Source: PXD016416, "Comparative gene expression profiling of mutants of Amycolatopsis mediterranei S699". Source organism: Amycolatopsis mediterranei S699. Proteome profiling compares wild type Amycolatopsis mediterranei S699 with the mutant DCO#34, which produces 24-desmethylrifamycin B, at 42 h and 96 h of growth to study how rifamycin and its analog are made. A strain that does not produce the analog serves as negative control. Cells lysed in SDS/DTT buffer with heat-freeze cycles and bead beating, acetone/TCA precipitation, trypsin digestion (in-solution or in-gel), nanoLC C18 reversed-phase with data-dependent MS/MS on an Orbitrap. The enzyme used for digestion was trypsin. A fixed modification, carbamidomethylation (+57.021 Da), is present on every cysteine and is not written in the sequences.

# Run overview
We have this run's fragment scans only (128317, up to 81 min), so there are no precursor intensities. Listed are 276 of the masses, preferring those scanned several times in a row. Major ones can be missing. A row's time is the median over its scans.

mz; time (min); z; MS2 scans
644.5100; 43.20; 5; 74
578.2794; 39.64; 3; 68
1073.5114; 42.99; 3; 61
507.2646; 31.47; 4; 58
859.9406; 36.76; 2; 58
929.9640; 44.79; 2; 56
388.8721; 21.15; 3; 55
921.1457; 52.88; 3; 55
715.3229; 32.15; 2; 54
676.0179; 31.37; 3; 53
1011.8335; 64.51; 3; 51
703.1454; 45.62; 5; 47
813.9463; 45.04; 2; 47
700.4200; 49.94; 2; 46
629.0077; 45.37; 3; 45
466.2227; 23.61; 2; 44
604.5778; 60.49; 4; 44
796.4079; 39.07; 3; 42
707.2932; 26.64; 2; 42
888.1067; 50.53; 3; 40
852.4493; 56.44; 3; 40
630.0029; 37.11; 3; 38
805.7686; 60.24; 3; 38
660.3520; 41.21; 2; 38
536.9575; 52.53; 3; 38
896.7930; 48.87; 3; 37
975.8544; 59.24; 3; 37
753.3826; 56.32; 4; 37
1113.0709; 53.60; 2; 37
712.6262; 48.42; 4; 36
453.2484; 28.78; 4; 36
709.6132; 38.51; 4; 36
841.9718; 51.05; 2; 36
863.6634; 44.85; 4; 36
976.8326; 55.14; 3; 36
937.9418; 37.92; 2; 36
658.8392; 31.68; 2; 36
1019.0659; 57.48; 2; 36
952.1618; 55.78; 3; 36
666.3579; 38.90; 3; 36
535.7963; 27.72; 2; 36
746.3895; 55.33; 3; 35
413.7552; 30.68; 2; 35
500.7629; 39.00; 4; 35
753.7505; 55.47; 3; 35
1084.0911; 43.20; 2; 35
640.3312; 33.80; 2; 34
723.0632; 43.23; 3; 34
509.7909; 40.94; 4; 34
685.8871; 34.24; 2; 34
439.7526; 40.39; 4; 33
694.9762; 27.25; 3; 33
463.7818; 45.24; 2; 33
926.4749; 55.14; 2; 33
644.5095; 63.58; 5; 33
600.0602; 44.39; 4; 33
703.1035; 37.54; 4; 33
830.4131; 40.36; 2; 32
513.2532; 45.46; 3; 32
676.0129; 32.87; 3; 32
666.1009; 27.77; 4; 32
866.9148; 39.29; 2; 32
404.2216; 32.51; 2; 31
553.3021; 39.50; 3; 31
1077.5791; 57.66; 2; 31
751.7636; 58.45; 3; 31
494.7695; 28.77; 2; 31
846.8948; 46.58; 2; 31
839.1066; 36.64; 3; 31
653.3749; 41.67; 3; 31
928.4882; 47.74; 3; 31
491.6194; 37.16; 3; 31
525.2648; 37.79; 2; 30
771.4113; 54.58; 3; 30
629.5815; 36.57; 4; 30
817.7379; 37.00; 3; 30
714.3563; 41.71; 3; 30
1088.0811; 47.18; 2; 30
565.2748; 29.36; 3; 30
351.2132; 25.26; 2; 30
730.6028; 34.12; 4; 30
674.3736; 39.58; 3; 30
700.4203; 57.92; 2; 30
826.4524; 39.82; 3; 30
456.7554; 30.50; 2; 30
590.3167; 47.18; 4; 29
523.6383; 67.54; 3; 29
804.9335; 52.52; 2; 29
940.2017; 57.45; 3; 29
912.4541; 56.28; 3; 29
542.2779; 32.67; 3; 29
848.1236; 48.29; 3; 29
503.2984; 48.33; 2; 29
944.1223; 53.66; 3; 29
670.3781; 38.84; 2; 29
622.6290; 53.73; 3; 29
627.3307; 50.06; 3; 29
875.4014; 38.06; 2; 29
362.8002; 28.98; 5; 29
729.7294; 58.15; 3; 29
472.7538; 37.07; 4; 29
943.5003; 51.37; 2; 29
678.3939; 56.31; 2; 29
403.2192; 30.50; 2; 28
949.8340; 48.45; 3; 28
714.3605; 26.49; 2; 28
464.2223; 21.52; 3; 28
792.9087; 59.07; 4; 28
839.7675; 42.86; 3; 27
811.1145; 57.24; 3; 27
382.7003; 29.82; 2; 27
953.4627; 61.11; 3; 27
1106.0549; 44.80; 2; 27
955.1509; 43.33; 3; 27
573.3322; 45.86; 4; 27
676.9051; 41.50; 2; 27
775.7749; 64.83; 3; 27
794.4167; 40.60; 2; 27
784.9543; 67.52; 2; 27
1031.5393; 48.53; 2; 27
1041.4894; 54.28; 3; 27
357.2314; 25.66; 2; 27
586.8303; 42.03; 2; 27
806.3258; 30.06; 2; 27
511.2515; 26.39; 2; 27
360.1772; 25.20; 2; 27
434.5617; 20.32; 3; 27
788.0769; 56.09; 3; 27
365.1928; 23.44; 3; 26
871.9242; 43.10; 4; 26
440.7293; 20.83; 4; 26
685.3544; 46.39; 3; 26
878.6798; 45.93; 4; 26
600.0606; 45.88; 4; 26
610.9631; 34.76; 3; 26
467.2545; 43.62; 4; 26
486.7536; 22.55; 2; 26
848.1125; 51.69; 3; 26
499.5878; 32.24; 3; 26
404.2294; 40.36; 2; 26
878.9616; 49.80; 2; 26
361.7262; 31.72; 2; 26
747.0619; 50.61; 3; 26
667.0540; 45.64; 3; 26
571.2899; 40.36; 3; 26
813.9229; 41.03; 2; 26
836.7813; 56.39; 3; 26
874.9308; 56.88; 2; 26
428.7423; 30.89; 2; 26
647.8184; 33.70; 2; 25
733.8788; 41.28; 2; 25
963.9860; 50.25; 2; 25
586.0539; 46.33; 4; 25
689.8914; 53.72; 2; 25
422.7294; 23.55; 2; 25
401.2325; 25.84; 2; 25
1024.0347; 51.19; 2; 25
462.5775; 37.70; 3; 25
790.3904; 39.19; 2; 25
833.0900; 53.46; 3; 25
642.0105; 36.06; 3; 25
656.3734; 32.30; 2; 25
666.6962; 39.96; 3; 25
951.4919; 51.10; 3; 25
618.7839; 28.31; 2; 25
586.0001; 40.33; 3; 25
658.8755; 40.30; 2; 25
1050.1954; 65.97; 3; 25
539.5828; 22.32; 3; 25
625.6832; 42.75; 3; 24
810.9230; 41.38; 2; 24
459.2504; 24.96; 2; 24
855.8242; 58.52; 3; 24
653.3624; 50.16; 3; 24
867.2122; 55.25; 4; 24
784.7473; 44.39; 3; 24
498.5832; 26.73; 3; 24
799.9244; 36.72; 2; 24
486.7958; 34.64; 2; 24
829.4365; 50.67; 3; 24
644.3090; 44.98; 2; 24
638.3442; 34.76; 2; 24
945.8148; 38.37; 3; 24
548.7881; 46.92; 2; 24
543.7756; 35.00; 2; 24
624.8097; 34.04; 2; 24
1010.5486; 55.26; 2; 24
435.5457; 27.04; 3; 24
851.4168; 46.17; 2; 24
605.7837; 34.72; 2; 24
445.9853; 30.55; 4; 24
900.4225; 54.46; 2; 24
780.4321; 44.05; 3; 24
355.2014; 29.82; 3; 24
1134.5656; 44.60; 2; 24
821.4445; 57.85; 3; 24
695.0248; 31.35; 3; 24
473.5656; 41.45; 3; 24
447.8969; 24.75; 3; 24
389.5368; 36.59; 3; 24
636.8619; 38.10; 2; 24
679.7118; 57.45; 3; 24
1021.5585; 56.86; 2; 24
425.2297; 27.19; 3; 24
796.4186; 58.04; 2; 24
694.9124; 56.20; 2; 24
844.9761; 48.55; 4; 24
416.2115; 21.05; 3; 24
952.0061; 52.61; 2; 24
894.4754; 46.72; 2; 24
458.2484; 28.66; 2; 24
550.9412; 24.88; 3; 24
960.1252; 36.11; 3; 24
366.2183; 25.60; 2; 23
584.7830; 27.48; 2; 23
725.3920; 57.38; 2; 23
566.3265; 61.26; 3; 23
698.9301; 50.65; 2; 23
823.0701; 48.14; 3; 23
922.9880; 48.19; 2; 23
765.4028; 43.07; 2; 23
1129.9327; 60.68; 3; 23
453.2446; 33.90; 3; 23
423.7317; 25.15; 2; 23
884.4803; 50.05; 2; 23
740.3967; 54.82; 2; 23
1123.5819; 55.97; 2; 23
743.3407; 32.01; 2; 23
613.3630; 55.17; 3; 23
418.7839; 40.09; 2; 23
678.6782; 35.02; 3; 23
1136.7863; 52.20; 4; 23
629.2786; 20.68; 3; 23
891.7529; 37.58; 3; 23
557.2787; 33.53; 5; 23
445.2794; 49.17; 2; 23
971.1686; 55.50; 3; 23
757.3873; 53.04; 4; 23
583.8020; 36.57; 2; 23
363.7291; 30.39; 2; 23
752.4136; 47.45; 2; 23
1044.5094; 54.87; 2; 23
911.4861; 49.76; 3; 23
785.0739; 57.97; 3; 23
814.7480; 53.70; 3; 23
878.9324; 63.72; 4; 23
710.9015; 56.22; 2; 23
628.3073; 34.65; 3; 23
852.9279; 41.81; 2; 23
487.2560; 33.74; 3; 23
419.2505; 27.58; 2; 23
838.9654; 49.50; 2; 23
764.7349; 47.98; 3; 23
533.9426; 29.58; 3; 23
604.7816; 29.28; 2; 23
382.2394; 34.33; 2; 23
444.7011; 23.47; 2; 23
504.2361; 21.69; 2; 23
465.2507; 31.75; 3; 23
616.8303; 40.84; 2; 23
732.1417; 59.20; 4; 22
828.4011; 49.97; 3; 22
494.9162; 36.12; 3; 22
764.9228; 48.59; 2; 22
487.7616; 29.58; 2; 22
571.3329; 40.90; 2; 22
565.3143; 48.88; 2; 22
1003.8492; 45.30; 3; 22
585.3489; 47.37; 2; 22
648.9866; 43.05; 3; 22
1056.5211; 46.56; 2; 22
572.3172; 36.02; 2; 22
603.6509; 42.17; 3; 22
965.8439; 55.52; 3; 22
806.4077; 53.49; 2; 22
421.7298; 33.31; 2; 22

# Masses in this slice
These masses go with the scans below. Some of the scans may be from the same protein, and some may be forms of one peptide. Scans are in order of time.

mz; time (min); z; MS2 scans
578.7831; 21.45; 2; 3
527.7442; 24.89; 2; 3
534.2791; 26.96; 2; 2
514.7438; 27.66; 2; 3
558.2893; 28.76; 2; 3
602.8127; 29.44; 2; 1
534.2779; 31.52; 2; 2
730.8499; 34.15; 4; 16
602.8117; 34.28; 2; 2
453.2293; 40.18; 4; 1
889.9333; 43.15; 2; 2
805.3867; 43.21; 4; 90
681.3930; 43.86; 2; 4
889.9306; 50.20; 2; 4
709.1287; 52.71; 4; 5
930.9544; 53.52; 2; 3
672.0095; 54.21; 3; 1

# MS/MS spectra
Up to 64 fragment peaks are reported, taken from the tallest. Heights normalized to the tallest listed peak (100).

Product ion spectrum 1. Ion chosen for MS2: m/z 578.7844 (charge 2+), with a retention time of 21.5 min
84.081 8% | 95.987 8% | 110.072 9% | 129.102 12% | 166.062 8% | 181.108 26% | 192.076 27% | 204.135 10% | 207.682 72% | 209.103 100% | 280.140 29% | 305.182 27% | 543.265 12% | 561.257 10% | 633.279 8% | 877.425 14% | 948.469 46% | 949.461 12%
Putative peptide: AHAASEDGITGK
Conf.: 0.90
Next best: none
From: NADPH:quinone reductase and related Zn-dependent oxidoreductase (RAM_22715, A0A9R0NYL4)
Matched peaks: 204.135 [y2], 305.182 [y3], 877.425 [y9], 948.469 [y10], 543.265 [y11++], 209.103 [b2], 280.140 [b3], 129.102 [y1-H2O], 181.108 [a2], 84.081 [imm(K-NH3)], 110.072 [imm(H)]

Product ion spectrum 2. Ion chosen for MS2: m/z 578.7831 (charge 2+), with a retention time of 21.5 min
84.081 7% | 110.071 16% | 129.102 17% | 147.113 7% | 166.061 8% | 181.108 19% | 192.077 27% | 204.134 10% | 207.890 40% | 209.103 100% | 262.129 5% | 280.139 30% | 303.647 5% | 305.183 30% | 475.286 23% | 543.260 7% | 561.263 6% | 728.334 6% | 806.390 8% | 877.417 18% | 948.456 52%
Same precursor as scan 1 and at about the same time. Recurring here: that scan's b2, b3, y2, y3, y9, y10 and y11++.
Putative peptide: AHAASEDGITGK
Conf.: 0.99
Next best: none
From: NADPH:quinone reductase and related Zn-dependent oxidoreductase (RAM_22715, A0A9R0NYL4)
Matched peaks: 147.113 [y1], 204.134 [y2], 305.183 [y3], 475.286 [y5], 806.390 [y8], 877.417 [y9], 948.456 [y10], 543.260 [y11++], 209.103 [b2], 280.139 [b3], 129.102 [y1-H2O], 262.129 [b3-H2O], 181.108 [a2], 84.081 [imm(K-NH3)], 110.071 [imm(H)]

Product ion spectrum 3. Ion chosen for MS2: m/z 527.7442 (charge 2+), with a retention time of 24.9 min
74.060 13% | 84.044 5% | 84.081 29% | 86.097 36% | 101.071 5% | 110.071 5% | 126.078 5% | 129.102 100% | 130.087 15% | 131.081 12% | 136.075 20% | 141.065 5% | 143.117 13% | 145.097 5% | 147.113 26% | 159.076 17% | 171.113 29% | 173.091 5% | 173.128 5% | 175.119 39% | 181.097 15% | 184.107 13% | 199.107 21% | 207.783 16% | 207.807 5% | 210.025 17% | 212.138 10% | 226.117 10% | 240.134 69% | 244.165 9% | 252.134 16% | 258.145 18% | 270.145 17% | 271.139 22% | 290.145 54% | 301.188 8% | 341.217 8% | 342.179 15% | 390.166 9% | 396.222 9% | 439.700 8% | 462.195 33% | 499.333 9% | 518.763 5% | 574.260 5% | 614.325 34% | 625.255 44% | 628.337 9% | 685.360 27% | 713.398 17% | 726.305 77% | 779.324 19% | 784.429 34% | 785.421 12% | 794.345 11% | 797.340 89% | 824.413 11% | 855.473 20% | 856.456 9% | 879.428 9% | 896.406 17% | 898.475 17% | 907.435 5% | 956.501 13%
Putative peptide: GTVATYGDDR
Conf.: 0.99
Next best: none
From: NADPH:quinone reductase and related Zn-dependent oxidoreductase (RAM_22715, A0A9R0NYL4)
Matched peaks: 175.119 [y1], 290.145 [y2], 462.195 [y4], 625.255 [y5], 726.305 [y6], 797.340 [y7], 896.406 [y8], 159.076 [b2], 258.145 [b3], 779.324 [y7-H2O], 390.166 [y7-H2O++], 439.700 [y8-H2O++], 141.065 [b2-H2O], 240.134 [b3-H2O], 131.081 [a2], 143.117 [internal-VA-CO], 145.097 [internal-AT-CO], 171.113 [internal-VA], 173.091 [internal-AT], 74.060 [imm(T)], 136.075 [imm(Y)]

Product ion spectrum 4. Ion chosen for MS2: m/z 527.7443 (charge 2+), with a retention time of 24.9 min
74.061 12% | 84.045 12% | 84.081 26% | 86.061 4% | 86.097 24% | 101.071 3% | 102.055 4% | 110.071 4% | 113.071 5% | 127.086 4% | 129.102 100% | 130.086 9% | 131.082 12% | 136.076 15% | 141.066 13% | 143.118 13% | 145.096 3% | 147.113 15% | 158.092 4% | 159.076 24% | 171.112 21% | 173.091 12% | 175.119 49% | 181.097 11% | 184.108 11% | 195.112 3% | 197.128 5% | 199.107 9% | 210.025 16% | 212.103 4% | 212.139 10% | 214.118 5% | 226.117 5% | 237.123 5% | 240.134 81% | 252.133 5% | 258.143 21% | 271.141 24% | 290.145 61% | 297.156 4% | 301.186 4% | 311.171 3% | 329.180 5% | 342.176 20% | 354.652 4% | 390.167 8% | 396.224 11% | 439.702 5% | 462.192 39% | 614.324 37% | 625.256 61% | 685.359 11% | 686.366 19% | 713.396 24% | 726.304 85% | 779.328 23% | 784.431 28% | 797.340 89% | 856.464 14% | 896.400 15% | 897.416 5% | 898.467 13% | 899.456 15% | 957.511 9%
The same precursor as scan 3 and at about the same time. Shared peaks include scan 3's b3, y1, y2, y4, y5, y6, y7 and y8.
Putative peptide: GTVATYGDDR
Conf.: 0.99
Next best: none
From: NADPH:quinone reductase and related Zn-dependent oxidoreductase (RAM_22715, A0A9R0NYL4)
Matched peaks: 175.119 [y1], 290.145 [y2], 462.192 [y4], 625.256 [y5], 726.304 [y6], 797.340 [y7], 896.400 [y8], 159.076 [b2], 258.143 [b3], 329.180 [b4], 158.092 [y1-NH3], 354.652 [y6-H2O++], 779.328 [y7-H2O], 390.167 [y7-H2O++], 439.702 [y8-H2O++], 141.066 [b2-H2O], 240.134 [b3-H2O], 311.171 [b4-H2O], 131.082 [a2], 301.186 [a4], 143.118 [internal-VA-CO], 145.096 [internal-AT-CO], 171.112 [internal-VA], 173.091 [internal-AT], 74.061 [imm(T)], 136.076 [imm(Y)]

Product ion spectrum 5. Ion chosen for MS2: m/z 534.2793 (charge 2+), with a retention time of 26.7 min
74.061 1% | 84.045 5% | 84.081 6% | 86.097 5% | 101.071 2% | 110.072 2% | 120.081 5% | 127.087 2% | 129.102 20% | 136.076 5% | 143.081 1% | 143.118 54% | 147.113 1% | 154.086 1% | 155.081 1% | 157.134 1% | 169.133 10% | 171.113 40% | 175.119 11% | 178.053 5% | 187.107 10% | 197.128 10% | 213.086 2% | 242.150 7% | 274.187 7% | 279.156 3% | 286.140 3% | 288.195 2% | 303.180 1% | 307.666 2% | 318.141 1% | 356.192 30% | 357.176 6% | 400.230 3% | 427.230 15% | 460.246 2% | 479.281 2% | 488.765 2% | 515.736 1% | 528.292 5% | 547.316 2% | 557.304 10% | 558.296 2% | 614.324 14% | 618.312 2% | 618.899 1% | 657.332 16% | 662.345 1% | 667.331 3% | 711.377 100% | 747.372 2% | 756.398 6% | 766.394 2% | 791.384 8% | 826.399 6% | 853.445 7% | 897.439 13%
Putative peptide: AVADPGPGEVR
Conf.: 0.99
Next best: none
From: NADPH:quinone reductase and related Zn-dependent oxidoreductase (RAM_22715, A0A9R0NYL4)
Matched peaks: 175.119 [y1], 274.187 [y2], 460.246 [y4], 557.304 [y5], 279.156 [y5++], 614.324 [y6], 307.666 [y6++], 711.377 [y7], 356.192 [y7++], 826.399 [y8], 897.439 [y9], 171.113 [b2], 242.150 [b3], 357.176 [b4], 143.118 [a2], 127.087 [internal-PG-CO], 155.081 [internal-PG], 213.086 [internal-DP], 286.140 [internal-VAD], 84.045 [imm(E-H2O)]

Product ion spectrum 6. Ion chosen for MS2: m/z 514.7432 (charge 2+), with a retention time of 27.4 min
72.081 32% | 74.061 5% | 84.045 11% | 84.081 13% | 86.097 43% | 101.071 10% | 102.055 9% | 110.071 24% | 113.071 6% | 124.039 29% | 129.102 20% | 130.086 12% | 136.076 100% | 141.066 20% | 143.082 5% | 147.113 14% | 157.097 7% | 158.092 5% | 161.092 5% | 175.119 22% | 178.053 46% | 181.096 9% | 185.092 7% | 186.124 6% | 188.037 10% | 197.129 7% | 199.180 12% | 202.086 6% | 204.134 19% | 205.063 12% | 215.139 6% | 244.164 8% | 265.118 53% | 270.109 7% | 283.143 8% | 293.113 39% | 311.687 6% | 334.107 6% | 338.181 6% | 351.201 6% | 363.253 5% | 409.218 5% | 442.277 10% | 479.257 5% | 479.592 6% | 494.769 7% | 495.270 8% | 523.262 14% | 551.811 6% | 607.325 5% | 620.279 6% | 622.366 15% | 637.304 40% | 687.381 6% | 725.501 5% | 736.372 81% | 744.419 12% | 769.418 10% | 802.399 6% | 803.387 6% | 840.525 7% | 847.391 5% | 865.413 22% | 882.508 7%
Putative peptide: YEVNNAYR
Conf.: 0.99
Next best: none
From: CTP synthase (pyrG, A0A9R0P1N3)
Matched peaks: 175.119 [y1], 338.181 [y2], 409.218 [y3], 523.262 [y4], 637.304 [y5], 736.372 [y6], 865.413 [y7], 293.113 [b2], 158.092 [y1-NH3], 265.118 [a2], 72.081 [imm(V)], 84.045 [imm(E-H2O)], 102.055 [imm(E)], 136.076 [imm(Y)]

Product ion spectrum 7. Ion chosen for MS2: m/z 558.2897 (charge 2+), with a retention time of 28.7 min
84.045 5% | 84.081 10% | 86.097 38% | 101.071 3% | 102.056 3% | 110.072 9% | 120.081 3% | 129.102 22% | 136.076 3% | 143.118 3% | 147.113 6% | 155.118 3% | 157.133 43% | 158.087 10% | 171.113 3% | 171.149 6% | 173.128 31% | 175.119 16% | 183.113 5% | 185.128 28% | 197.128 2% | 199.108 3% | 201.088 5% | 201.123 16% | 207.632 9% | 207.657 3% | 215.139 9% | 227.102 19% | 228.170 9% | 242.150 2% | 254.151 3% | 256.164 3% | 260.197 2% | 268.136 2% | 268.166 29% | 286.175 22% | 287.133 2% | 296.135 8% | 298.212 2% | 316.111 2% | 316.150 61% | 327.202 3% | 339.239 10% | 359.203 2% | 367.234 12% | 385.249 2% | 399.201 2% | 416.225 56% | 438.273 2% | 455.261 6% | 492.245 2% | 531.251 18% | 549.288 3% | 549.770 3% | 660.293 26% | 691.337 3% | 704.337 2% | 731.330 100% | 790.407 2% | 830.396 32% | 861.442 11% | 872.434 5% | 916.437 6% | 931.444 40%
Putative peptide: ALTVAEDGPSR
Conf.: 0.99
Next best: none
From: NADPH:quinone reductase and related Zn-dependent oxidoreductase (RAM_22715, A0A9R0NYL4)
Matched peaks: 175.119 [y1], 359.203 [y3], 416.225 [y4], 531.251 [y5], 660.293 [y6], 731.330 [y7], 830.396 [y8], 931.444 [y9], 185.128 [b2], 286.175 [b3], 399.201 [y4-NH3], 268.166 [b3-H2O], 367.234 [b4-H2O], 438.273 [b5-H2O], 157.133 [a2], 549.288 [precursor-H2O++], 549.770 [precursor-NH3++], 143.118 [internal-VA-CO], 171.113 [internal-VA], 173.128 [internal-TV-CO], 183.113 [internal-TV-H2O], 197.128 [internal-LT-H2O], 201.088 [internal-AE], 201.123 [internal-TV], 215.139 [internal-LT], 316.111 [internal-AED], 84.045 [imm(E-H2O)], 86.097 [imm(L/I)], 102.056 [imm(E)]

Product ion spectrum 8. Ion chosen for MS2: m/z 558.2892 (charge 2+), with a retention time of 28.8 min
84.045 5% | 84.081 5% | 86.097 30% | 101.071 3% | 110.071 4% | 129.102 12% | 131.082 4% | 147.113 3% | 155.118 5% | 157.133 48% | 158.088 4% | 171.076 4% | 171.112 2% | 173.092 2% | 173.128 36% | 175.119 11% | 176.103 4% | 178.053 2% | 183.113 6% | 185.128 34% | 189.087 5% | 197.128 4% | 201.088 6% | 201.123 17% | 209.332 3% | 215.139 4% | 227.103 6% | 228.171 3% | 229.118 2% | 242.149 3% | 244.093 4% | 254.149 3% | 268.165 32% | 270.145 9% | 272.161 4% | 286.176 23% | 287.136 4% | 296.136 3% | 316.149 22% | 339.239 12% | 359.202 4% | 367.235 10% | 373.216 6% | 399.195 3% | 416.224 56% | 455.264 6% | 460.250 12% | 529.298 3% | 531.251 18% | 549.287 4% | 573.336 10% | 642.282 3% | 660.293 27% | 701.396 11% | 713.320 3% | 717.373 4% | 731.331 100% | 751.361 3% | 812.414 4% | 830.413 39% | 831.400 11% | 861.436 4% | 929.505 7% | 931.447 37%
Same precursor as scan 7 and at about the same time. Shared peaks include that scan's b3, y1, y3, y4, y5, y6, y7 and y9.
Putative peptide: ALTVAEDGPSR
Conf.: 0.99
Next best: none
From: NADPH:quinone reductase and related Zn-dependent oxidoreductase (RAM_22715, A0A9R0NYL4)
Matched peaks: 175.119 [y1], 359.202 [y3], 416.224 [y4], 531.251 [y5], 660.293 [y6], 731.331 [y7], 931.447 [y9], 185.128 [b2], 286.176 [b3], 399.195 [y4-NH3], 642.282 [y6-H2O], 713.320 [y7-H2O], 268.165 [b3-H2O], 367.235 [b4-H2O], 157.133 [a2], 549.287 [precursor-H2O++], 171.112 [internal-VA], 173.092 [internal-AE-CO], 173.128 [internal-TV-CO], 183.113 [internal-TV-H2O], 197.128 [internal-LT-H2O], 201.088 [internal-AE], 201.123 [internal-TV], 215.139 [internal-LT], 254.149 [internal-TVA-H2O], 272.161 [internal-TVA], 84.045 [imm(E-H2O)], 86.097 [imm(L/I)]

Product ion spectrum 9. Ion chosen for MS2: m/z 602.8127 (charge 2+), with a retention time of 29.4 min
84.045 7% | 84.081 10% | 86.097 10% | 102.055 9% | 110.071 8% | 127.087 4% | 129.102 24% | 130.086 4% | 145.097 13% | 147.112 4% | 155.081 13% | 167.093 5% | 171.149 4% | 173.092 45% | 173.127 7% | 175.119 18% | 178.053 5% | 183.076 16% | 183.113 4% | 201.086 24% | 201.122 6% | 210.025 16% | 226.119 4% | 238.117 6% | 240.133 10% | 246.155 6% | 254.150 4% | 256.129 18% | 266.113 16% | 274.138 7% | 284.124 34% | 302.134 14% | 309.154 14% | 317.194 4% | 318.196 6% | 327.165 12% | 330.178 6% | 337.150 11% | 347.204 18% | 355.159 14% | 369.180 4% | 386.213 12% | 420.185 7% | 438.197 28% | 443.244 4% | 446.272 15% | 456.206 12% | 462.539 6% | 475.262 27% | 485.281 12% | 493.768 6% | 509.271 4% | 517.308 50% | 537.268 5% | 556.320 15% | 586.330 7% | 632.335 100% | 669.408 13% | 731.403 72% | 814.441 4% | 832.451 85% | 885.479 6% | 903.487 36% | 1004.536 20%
Putative peptide: EATATVDAVTAR
Conf.: 0.99
Next best: none
From: 3-oxoacyl-[acyl-carrier-protein] reductase (RAM_15285, A0A9R0NVY7)
Matched peaks: 175.119 [y1], 246.155 [y2], 347.204 [y3], 446.272 [y4], 517.308 [y5], 632.335 [y6], 731.403 [y7], 832.451 [y8], 903.487 [y9], 1004.536 [y10], 201.086 [b2], 302.134 [b3], 330.178 [y3-NH3], 814.441 [y8-H2O], 885.479 [y9-H2O], 443.244 [y9-H2O++], 493.768 [y10-H2O++], 183.076 [b2-H2O], 284.124 [b3-H2O], 355.159 [b4-H2O], 456.206 [b5-H2O], 102.055 [a1], 173.092 [a2], 274.138 [a3], 173.127 [internal-TV-CO], 183.113 [internal-TV-H2O], 201.122 [internal-TV], 84.045 [imm(E-H2O)]

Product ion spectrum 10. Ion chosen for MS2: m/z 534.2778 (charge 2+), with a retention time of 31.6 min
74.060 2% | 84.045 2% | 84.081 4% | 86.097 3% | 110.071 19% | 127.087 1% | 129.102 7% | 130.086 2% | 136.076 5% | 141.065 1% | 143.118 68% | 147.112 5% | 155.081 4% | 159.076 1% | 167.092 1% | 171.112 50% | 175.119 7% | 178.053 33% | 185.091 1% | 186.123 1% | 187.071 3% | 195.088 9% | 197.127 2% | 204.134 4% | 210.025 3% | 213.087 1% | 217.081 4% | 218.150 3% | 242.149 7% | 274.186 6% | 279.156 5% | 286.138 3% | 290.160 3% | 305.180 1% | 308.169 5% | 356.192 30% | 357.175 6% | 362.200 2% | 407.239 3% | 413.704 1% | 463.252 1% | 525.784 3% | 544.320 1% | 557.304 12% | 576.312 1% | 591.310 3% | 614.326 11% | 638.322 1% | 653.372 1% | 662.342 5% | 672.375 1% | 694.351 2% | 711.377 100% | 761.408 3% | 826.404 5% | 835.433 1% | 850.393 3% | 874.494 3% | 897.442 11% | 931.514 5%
The same precursor as scan 5, but 5 min later. Recurring here: scan 5's y2, y5, y5++, y6, y7, y7++, y8 and y9.
Putative peptide: AVADPGPGEVR
Conf.: 0.99
Next best: none
From: NADPH:quinone reductase and related Zn-dependent oxidoreductase (RAM_22715, A0A9R0NYL4)
Matched peaks: 175.119 [y1], 274.186 [y2], 557.304 [y5], 279.156 [y5++], 614.326 [y6], 711.377 [y7], 356.192 [y7++], 826.404 [y8], 413.704 [y8++], 897.442 [y9], 171.112 [b2], 242.149 [b3], 357.175 [b4], 694.351 [y7-NH3], 143.118 [a2], 127.087 [internal-PG-CO], 155.081 [internal-PG], 159.076 [internal-AD-CO], 185.091 [internal-DP-CO], 187.071 [internal-AD], 213.087 [internal-DP], 286.138 [internal-VAD], 84.045 [imm(E-H2O)]

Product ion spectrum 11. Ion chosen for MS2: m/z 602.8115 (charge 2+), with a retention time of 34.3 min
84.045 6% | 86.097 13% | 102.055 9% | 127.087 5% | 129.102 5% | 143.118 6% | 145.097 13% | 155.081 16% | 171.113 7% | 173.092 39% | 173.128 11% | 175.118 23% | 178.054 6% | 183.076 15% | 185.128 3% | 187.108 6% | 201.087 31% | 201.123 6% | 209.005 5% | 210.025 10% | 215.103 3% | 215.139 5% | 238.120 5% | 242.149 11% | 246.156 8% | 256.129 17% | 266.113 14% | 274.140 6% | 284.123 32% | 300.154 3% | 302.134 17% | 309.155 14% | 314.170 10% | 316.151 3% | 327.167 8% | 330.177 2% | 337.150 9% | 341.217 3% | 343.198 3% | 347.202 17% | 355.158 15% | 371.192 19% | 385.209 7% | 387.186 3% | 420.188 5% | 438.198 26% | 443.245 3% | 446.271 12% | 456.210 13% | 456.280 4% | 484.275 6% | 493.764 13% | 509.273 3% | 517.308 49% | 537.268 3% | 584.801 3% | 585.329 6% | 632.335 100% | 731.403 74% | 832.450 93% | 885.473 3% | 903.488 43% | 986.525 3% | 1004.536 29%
The same precursor as scan 9, but 5 min later. The peaks in common include that scan's y3, y4, y5, y6, y7, y8, y9 and y10.
Putative peptide: EATATVDAVTAR
Conf.: 0.99
Next best: none
From: 3-oxoacyl-[acyl-carrier-protein] reductase (RAM_15285, A0A9R0NVY7)
Matched peaks: 175.118 [y1], 246.156 [y2], 347.202 [y3], 446.271 [y4], 517.308 [y5], 632.335 [y6], 731.403 [y7], 832.450 [y8], 903.488 [y9], 1004.536 [y10], 201.087 [b2], 302.134 [b3], 330.177 [y3-NH3], 885.473 [y9-H2O], 443.245 [y9-H2O++], 986.525 [y10-H2O], 493.764 [y10-H2O++], 183.076 [b2-H2O], 284.123 [b3-H2O], 355.158 [b4-H2O], 456.210 [b5-H2O], 102.055 [a1], 173.092 [a2], 274.140 [a3], 143.118 [internal-AV-CO], 171.113 [internal-AV], 173.128 [internal-TV-CO], 187.108 [internal-VD-CO], 201.123 [internal-TV], 215.103 [internal-VD], 316.151 [internal-TVD], 343.198 [internal-AVTA], 385.209 [internal-VDAV], 387.186 [internal-ATVD], 84.045 [imm(E-H2O)]

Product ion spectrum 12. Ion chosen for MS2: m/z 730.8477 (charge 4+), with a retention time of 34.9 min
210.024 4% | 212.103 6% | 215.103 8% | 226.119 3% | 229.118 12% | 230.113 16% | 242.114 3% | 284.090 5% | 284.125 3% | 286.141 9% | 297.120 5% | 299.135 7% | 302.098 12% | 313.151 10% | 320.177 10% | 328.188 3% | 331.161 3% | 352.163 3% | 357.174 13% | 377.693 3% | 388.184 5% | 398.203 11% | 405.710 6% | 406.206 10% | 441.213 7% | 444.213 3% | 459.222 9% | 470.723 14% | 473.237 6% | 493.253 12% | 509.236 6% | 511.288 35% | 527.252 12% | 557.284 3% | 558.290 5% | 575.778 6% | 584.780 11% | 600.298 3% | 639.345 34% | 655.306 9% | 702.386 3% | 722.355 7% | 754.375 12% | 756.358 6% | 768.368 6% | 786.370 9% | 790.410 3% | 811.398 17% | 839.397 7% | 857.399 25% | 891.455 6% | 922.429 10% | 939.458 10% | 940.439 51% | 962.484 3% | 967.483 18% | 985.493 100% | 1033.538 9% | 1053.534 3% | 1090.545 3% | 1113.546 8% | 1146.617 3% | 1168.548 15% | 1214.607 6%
Putative peptide: no peptide assigned

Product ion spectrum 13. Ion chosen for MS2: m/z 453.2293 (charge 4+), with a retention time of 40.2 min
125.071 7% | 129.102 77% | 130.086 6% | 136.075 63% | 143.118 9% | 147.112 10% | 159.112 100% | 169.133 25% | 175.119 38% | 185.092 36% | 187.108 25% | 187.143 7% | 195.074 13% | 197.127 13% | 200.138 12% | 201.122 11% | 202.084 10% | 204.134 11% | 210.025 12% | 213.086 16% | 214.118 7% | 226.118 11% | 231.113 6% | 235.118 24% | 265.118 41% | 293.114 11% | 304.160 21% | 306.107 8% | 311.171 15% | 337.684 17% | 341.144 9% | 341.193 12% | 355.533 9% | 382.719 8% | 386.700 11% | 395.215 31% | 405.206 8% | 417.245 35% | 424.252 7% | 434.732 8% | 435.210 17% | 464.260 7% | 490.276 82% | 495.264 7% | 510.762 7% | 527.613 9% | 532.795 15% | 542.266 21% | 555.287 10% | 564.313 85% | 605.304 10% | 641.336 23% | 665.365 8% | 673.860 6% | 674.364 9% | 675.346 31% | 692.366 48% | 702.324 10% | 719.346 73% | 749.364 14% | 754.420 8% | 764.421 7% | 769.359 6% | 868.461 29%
Putative peptide: unassigned

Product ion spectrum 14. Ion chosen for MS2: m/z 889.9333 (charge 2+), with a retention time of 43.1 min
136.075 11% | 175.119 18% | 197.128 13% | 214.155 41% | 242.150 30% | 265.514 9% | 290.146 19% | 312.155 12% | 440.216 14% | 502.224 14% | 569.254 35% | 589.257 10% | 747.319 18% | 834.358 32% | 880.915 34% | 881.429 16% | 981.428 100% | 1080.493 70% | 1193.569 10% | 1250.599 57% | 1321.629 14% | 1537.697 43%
Putative peptide: QLSEAGLVFSGTSPDDR
Conf.: 0.99
Next best: none
From: CTP synthase (pyrG, A0A9R0P1N3)
Matched peaks: 175.119 [y1], 290.146 [y2], 502.224 [y4], 589.257 [y5], 747.319 [y7], 834.358 [y8], 981.428 [y9], 1080.493 [y10], 1193.569 [y11], 1250.599 [y12], 1321.629 [y13], 1537.697 [y15], 242.150 [b2], 312.155 [b3-NH3], 440.216 [b4-H2O], 569.254 [b6-NH3], 214.155 [a2], 880.915 [precursor-H2O++]

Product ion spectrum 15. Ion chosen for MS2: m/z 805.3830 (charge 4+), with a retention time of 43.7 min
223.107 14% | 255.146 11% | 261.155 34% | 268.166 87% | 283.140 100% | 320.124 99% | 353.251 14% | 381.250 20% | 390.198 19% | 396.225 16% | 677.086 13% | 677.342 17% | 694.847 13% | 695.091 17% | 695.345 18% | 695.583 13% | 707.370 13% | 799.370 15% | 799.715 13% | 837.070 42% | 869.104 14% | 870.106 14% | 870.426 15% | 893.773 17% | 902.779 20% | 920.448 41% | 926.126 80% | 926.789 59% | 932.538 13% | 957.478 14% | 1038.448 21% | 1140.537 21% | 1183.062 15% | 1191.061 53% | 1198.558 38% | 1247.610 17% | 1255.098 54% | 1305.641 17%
Putative peptide: no confident match

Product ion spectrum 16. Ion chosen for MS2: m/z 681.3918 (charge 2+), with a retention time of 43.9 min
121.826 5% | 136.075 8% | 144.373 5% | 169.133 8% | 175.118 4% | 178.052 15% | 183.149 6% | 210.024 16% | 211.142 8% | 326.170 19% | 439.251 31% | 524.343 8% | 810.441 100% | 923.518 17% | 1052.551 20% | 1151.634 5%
Putative peptide: LPVELPEAPVAAR
Conf.: 0.90
Next best: none
From: CTP synthase (pyrG, A0A9R0P1N3)
Matched peaks: 175.118 [y1], 810.441 [y8], 923.518 [y9], 1151.634 [y11], 211.142 [b2], 439.251 [b4], 183.149 [a2], 326.170 [internal-PVE]

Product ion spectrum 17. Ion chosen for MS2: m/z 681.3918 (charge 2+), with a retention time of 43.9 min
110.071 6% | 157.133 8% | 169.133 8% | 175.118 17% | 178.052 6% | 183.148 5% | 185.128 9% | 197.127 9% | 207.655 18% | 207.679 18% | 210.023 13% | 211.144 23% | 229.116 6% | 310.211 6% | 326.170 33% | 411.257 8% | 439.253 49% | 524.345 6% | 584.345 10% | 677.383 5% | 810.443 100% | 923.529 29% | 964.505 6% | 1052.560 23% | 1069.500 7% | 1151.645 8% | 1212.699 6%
Same precursor as scan 16 and at about the same time. The peaks in common include that scan's b2, b4, y1, y8, y9 and y11.
Putative peptide: LPVELPEAPVAAR
Conf.: 0.99
Next best: none
From: CTP synthase (pyrG, A0A9R0P1N3)
Matched peaks: 175.118 [y1], 584.345 [y6], 810.443 [y8], 923.529 [y9], 1052.560 [y10], 1151.645 [y11], 211.144 [b2], 310.211 [b3], 439.253 [b4], 183.148 [a2], 411.257 [a4], 169.133 [internal-PV-CO], 197.127 [internal-PV], 229.116 [internal-VE], 326.170 [internal-PVE]

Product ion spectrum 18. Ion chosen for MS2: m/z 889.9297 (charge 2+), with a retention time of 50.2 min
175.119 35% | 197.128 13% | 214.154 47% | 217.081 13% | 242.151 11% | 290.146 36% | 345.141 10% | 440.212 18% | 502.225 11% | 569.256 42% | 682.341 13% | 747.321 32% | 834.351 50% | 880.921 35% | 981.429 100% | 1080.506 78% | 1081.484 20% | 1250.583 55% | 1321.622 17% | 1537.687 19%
Same precursor as scan 14, but 7 min later. The peaks in common include that scan's y4, y7, y8, y9, y10, y12, y13 and y15.
Putative peptide: QLSEAGLVFSGTSPDDR
Conf.: 0.99
Next best: none
From: CTP synthase (pyrG, A0A9R0P1N3)
Matched peaks: 175.119 [y1], 290.146 [y2], 502.225 [y4], 747.321 [y7], 834.351 [y8], 981.429 [y9], 1080.506 [y10], 1250.583 [y12], 1321.622 [y13], 1537.687 [y15], 242.151 [b2], 440.212 [b4-H2O], 569.256 [b6-NH3], 682.341 [b7-NH3], 214.154 [a2], 880.921 [precursor-H2O++], 217.081 [internal-SE], 345.141 [internal-SEAG]

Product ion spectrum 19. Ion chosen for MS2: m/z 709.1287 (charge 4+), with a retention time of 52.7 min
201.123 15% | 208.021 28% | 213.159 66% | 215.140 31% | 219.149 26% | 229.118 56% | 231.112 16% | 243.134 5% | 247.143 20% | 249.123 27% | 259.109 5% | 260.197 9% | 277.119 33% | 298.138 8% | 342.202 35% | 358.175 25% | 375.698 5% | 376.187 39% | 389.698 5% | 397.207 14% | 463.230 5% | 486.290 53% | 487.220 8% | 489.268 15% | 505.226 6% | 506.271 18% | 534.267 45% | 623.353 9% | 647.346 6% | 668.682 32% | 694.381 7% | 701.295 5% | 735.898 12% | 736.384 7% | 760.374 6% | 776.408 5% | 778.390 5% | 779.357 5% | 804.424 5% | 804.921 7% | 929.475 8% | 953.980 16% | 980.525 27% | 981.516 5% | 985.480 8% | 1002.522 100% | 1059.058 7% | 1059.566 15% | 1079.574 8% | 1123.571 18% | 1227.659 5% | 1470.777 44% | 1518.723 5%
Putative peptide: LVEFVELPAEVHPFFVGTQAHPELK
Conf.: 0.99
Next best: none
From: CTP synthase (pyrG, A0A9R0P1N3)
Matched peaks: 260.197 [y2], 486.290 [y4], 623.353 [y5], 694.381 [y6], 980.525 [y9], 1079.574 [y10], 1470.777 [y13], 735.898 [y13++], 953.980 [y17++], 1002.522 [y18++], 668.682 [y18+++], 1059.058 [y19++], 1123.571 [y20++], 213.159 [b2], 342.202 [b3], 489.268 [b4], 804.424 [b14++], 201.123 [internal-VE-CO], 215.140 [internal-EL-CO], 219.149 [internal-FV-CO], 229.118 [internal-VE], 243.134 [internal-EL], 247.143 [internal-FV], 249.123 [internal-EF-CO], 259.109 [internal-EF-H2O], 277.119 [internal-EF], 298.138 [internal-PAE], 358.175 [internal-VEF-H2O], 376.187 [internal-VEF], 397.207 [internal-PAEV], 463.230 [internal-EVHP], 505.226 [internal-EFVE], 534.267 [internal-PAEVH], 804.921 [b14++ isotope], 1059.566 [y19++ isotope]

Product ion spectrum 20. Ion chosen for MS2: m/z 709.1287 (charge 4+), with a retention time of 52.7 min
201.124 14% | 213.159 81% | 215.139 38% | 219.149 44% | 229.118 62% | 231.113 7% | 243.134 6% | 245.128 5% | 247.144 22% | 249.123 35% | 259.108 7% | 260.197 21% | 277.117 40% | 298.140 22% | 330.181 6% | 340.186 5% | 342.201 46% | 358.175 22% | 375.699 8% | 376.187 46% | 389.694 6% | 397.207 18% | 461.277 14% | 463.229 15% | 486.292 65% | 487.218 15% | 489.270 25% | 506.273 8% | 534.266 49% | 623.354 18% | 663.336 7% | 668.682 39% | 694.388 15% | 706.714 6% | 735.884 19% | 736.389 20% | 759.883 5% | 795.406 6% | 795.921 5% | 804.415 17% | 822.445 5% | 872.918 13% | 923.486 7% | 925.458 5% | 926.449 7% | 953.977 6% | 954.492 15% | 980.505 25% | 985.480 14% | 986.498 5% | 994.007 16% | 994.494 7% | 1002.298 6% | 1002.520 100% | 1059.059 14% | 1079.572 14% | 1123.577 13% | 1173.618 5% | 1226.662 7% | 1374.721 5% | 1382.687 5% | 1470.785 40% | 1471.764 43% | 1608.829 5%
Same precursor as scan 19 and at about the same time. Recurring here: that scan's y10, y13, y13++, y17++, y18++, y18+++, y19++ and y20++.
Putative peptide: LVEFVELPAEVHPFFVGTQAHPELK
Conf.: 0.99
Next best: none
From: CTP synthase (pyrG, A0A9R0P1N3)
Matched peaks: 260.197 [y2], 486.292 [y4], 623.354 [y5], 694.388 [y6], 822.445 [y7], 923.486 [y8], 980.505 [y9], 1079.572 [y10], 1470.785 [y13], 735.884 [y13++], 953.977 [y17++], 1002.520 [y18++], 668.682 [y18+++], 1059.059 [y19++], 1123.577 [y20++], 213.159 [b2], 342.201 [b3], 489.270 [b4], 1226.662 [b11], 804.415 [b14++], 994.007 [y18-NH3++], 795.406 [b14-H2O++], 461.277 [a4], 201.124 [internal-VE-CO], 215.139 [internal-EL-CO], 219.149 [internal-FV-CO], 229.118 [internal-VE], 243.134 [internal-EL], 245.128 [internal-PF], 247.144 [internal-FV], 249.123 [internal-EF-CO], 259.108 [internal-EF-H2O], 277.117 [internal-EF], 298.140 [internal-PAE], 340.186 [internal-ELP], 358.175 [internal-VEF-H2O], 376.187 [internal-VEF], 397.207 [internal-PAEV], 463.229 [internal-EVHP], 534.266 [internal-PAEVH], 736.389 [y13++ isotope]

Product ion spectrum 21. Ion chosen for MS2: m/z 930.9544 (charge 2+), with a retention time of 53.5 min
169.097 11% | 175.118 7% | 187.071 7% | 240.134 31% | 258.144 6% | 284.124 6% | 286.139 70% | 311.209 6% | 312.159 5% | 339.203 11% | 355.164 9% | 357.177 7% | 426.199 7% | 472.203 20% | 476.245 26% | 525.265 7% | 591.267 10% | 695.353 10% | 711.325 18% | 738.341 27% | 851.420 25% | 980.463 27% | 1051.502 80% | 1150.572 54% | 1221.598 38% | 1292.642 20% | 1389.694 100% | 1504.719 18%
Putative peptide: ADVADPAAVAELFDTAER
Conf.: 0.99
Next best: none
From: 3-oxoacyl-[acyl-carrier-protein] reductase (RAM_15285, A0A9R0NVY7)
Matched peaks: 175.118 [y1], 476.245 [y4], 591.267 [y5], 738.341 [y6], 851.420 [y7], 980.463 [y8], 1051.502 [y9], 1150.572 [y10], 1221.598 [y11], 1292.642 [y12], 1389.694 [y13], 695.353 [y13++], 1504.719 [y14], 187.071 [b2], 286.139 [b3], 357.177 [b4], 472.203 [b5], 711.325 [b8], 258.144 [a3], 169.097 [internal-PA], 240.134 [internal-PAA], 284.124 [internal-ADP], 339.203 [internal-PAAV]

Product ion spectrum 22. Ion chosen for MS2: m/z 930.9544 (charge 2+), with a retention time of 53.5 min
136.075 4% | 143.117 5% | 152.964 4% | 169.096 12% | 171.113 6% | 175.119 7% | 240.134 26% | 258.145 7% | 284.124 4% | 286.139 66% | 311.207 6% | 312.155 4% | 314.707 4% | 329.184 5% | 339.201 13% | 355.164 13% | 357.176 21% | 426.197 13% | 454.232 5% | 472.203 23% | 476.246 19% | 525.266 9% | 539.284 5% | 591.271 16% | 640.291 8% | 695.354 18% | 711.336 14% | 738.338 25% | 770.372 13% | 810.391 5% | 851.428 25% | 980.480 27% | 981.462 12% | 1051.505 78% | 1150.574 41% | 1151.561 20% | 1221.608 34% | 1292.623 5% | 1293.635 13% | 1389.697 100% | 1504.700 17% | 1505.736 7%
The same precursor as scan 21 and at about the same time. Shared peaks include that scan's y5, y6, y7, y9, y10, y11, y13 and y13++.
Putative peptide: ADVADPAAVAELFDTAER
Conf.: 0.99
Next best: none
From: 3-oxoacyl-[acyl-carrier-protein] reductase (RAM_15285, A0A9R0NVY7)
Matched peaks: 175.119 [y1], 476.246 [y4], 591.271 [y5], 738.338 [y6], 851.428 [y7], 1051.505 [y9], 1150.574 [y10], 1221.608 [y11], 1389.697 [y13], 695.354 [y13++], 286.139 [b3], 357.176 [b4], 472.203 [b5], 640.291 [b7], 711.336 [b8], 810.391 [b9], 258.145 [a3], 329.184 [a4], 143.117 [internal-VA-CO], 169.096 [internal-PA], 171.113 [internal-VA], 240.134 [internal-PAA], 284.124 [internal-ADP], 339.201 [internal-PAAV], 355.164 [internal-ADPA], 539.284 [internal-PAAVAE]

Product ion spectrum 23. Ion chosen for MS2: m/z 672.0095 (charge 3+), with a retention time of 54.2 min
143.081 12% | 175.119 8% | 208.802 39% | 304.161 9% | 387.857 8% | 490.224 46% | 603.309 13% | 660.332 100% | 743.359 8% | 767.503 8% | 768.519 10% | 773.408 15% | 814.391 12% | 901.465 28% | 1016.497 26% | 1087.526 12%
Putative peptide: AAAEDITAALADGALGLGEER
Conf.: 0.99
Next best: none
From: NADPH:quinone reductase and related Zn-dependent oxidoreductase (RAM_22715, A0A9R0NYL4)
Matched peaks: 175.119 [y1], 304.161 [y2], 490.224 [y4], 603.309 [y5], 660.332 [y6], 773.408 [y7], 901.465 [y9], 1016.497 [y10], 1087.526 [y11], 143.081 [b2], 743.359 [b8], 814.391 [b9]

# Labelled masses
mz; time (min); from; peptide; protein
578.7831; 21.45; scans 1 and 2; AHAASEDGITGK; NADPH:quinone reductase and related Zn-dependent oxidoreductase (A0A9R0NYL4)
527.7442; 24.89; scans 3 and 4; GTVATYGDDR; NADPH:quinone reductase and related Zn-dependent oxidoreductase (A0A9R0NYL4)
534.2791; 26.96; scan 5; AVADPGPGEVR; NADPH:quinone reductase and related Zn-dependent oxidoreductase (A0A9R0NYL4)
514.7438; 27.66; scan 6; YEVNNAYR; pyrG
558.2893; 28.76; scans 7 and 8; ALTVAEDGPSR; NADPH:quinone reductase and related Zn-dependent oxidoreductase (A0A9R0NYL4)
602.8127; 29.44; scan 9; EATATVDAVTAR; 3-oxoacyl-[acyl-carrier-protein] reductase (A0A9R0NVY7)
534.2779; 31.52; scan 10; AVADPGPGEVR; NADPH:quinone reductase and related Zn-dependent oxidoreductase (A0A9R0NYL4)
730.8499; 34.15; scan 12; unknown; -
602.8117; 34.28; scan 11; EATATVDAVTAR; 3-oxoacyl-[acyl-carrier-protein] reductase (A0A9R0NVY7)
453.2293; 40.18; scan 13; unknown; -
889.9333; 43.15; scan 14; QLSEAGLVFSGTSPDDR; pyrG
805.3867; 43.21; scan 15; unknown; -
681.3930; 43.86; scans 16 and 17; LPVELPEAPVAAR; pyrG
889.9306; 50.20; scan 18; QLSEAGLVFSGTSPDDR; pyrG
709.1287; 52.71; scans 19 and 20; LVEFVELPAEVHPFFVGTQAHPELK; pyrG
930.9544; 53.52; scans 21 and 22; ADVADPAAVAELFDTAER; 3-oxoacyl-[acyl-carrier-protein] reductase (A0A9R0NVY7)
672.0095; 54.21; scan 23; AAAEDITAALADGALGLGEER; NADPH:quinone reductase and related Zn-dependent oxidoreductase (A0A9R0NYL4)

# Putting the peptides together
- Scans 1, 2, 3, 4, 5, 7, 8, 10 and 23: 5 peptides of NADPH:quinone reductase and related Zn-dependent oxidoreductase (RAM_22715, A0A9R0NYL4). These scans cover residues 21-31, 138-148, 247-256, 290-310 and 325-336 of its 345 residues.
- Scans 6, 14, 16, 17, 18, 19 and 20: 4 peptides of CTP synthase (pyrG, A0A9R0P1N3). These scans cover residues 436-443, 445-486 and 512-524 of its 524 residues.
- Scans 9, 11, 21 and 22: 2 peptides of 3-oxoacyl-[acyl-carrier-protein] reductase (RAM_15285, A0A9R0NVY7). These scans cover residues 44-55 and 64-81 of its 247 residues.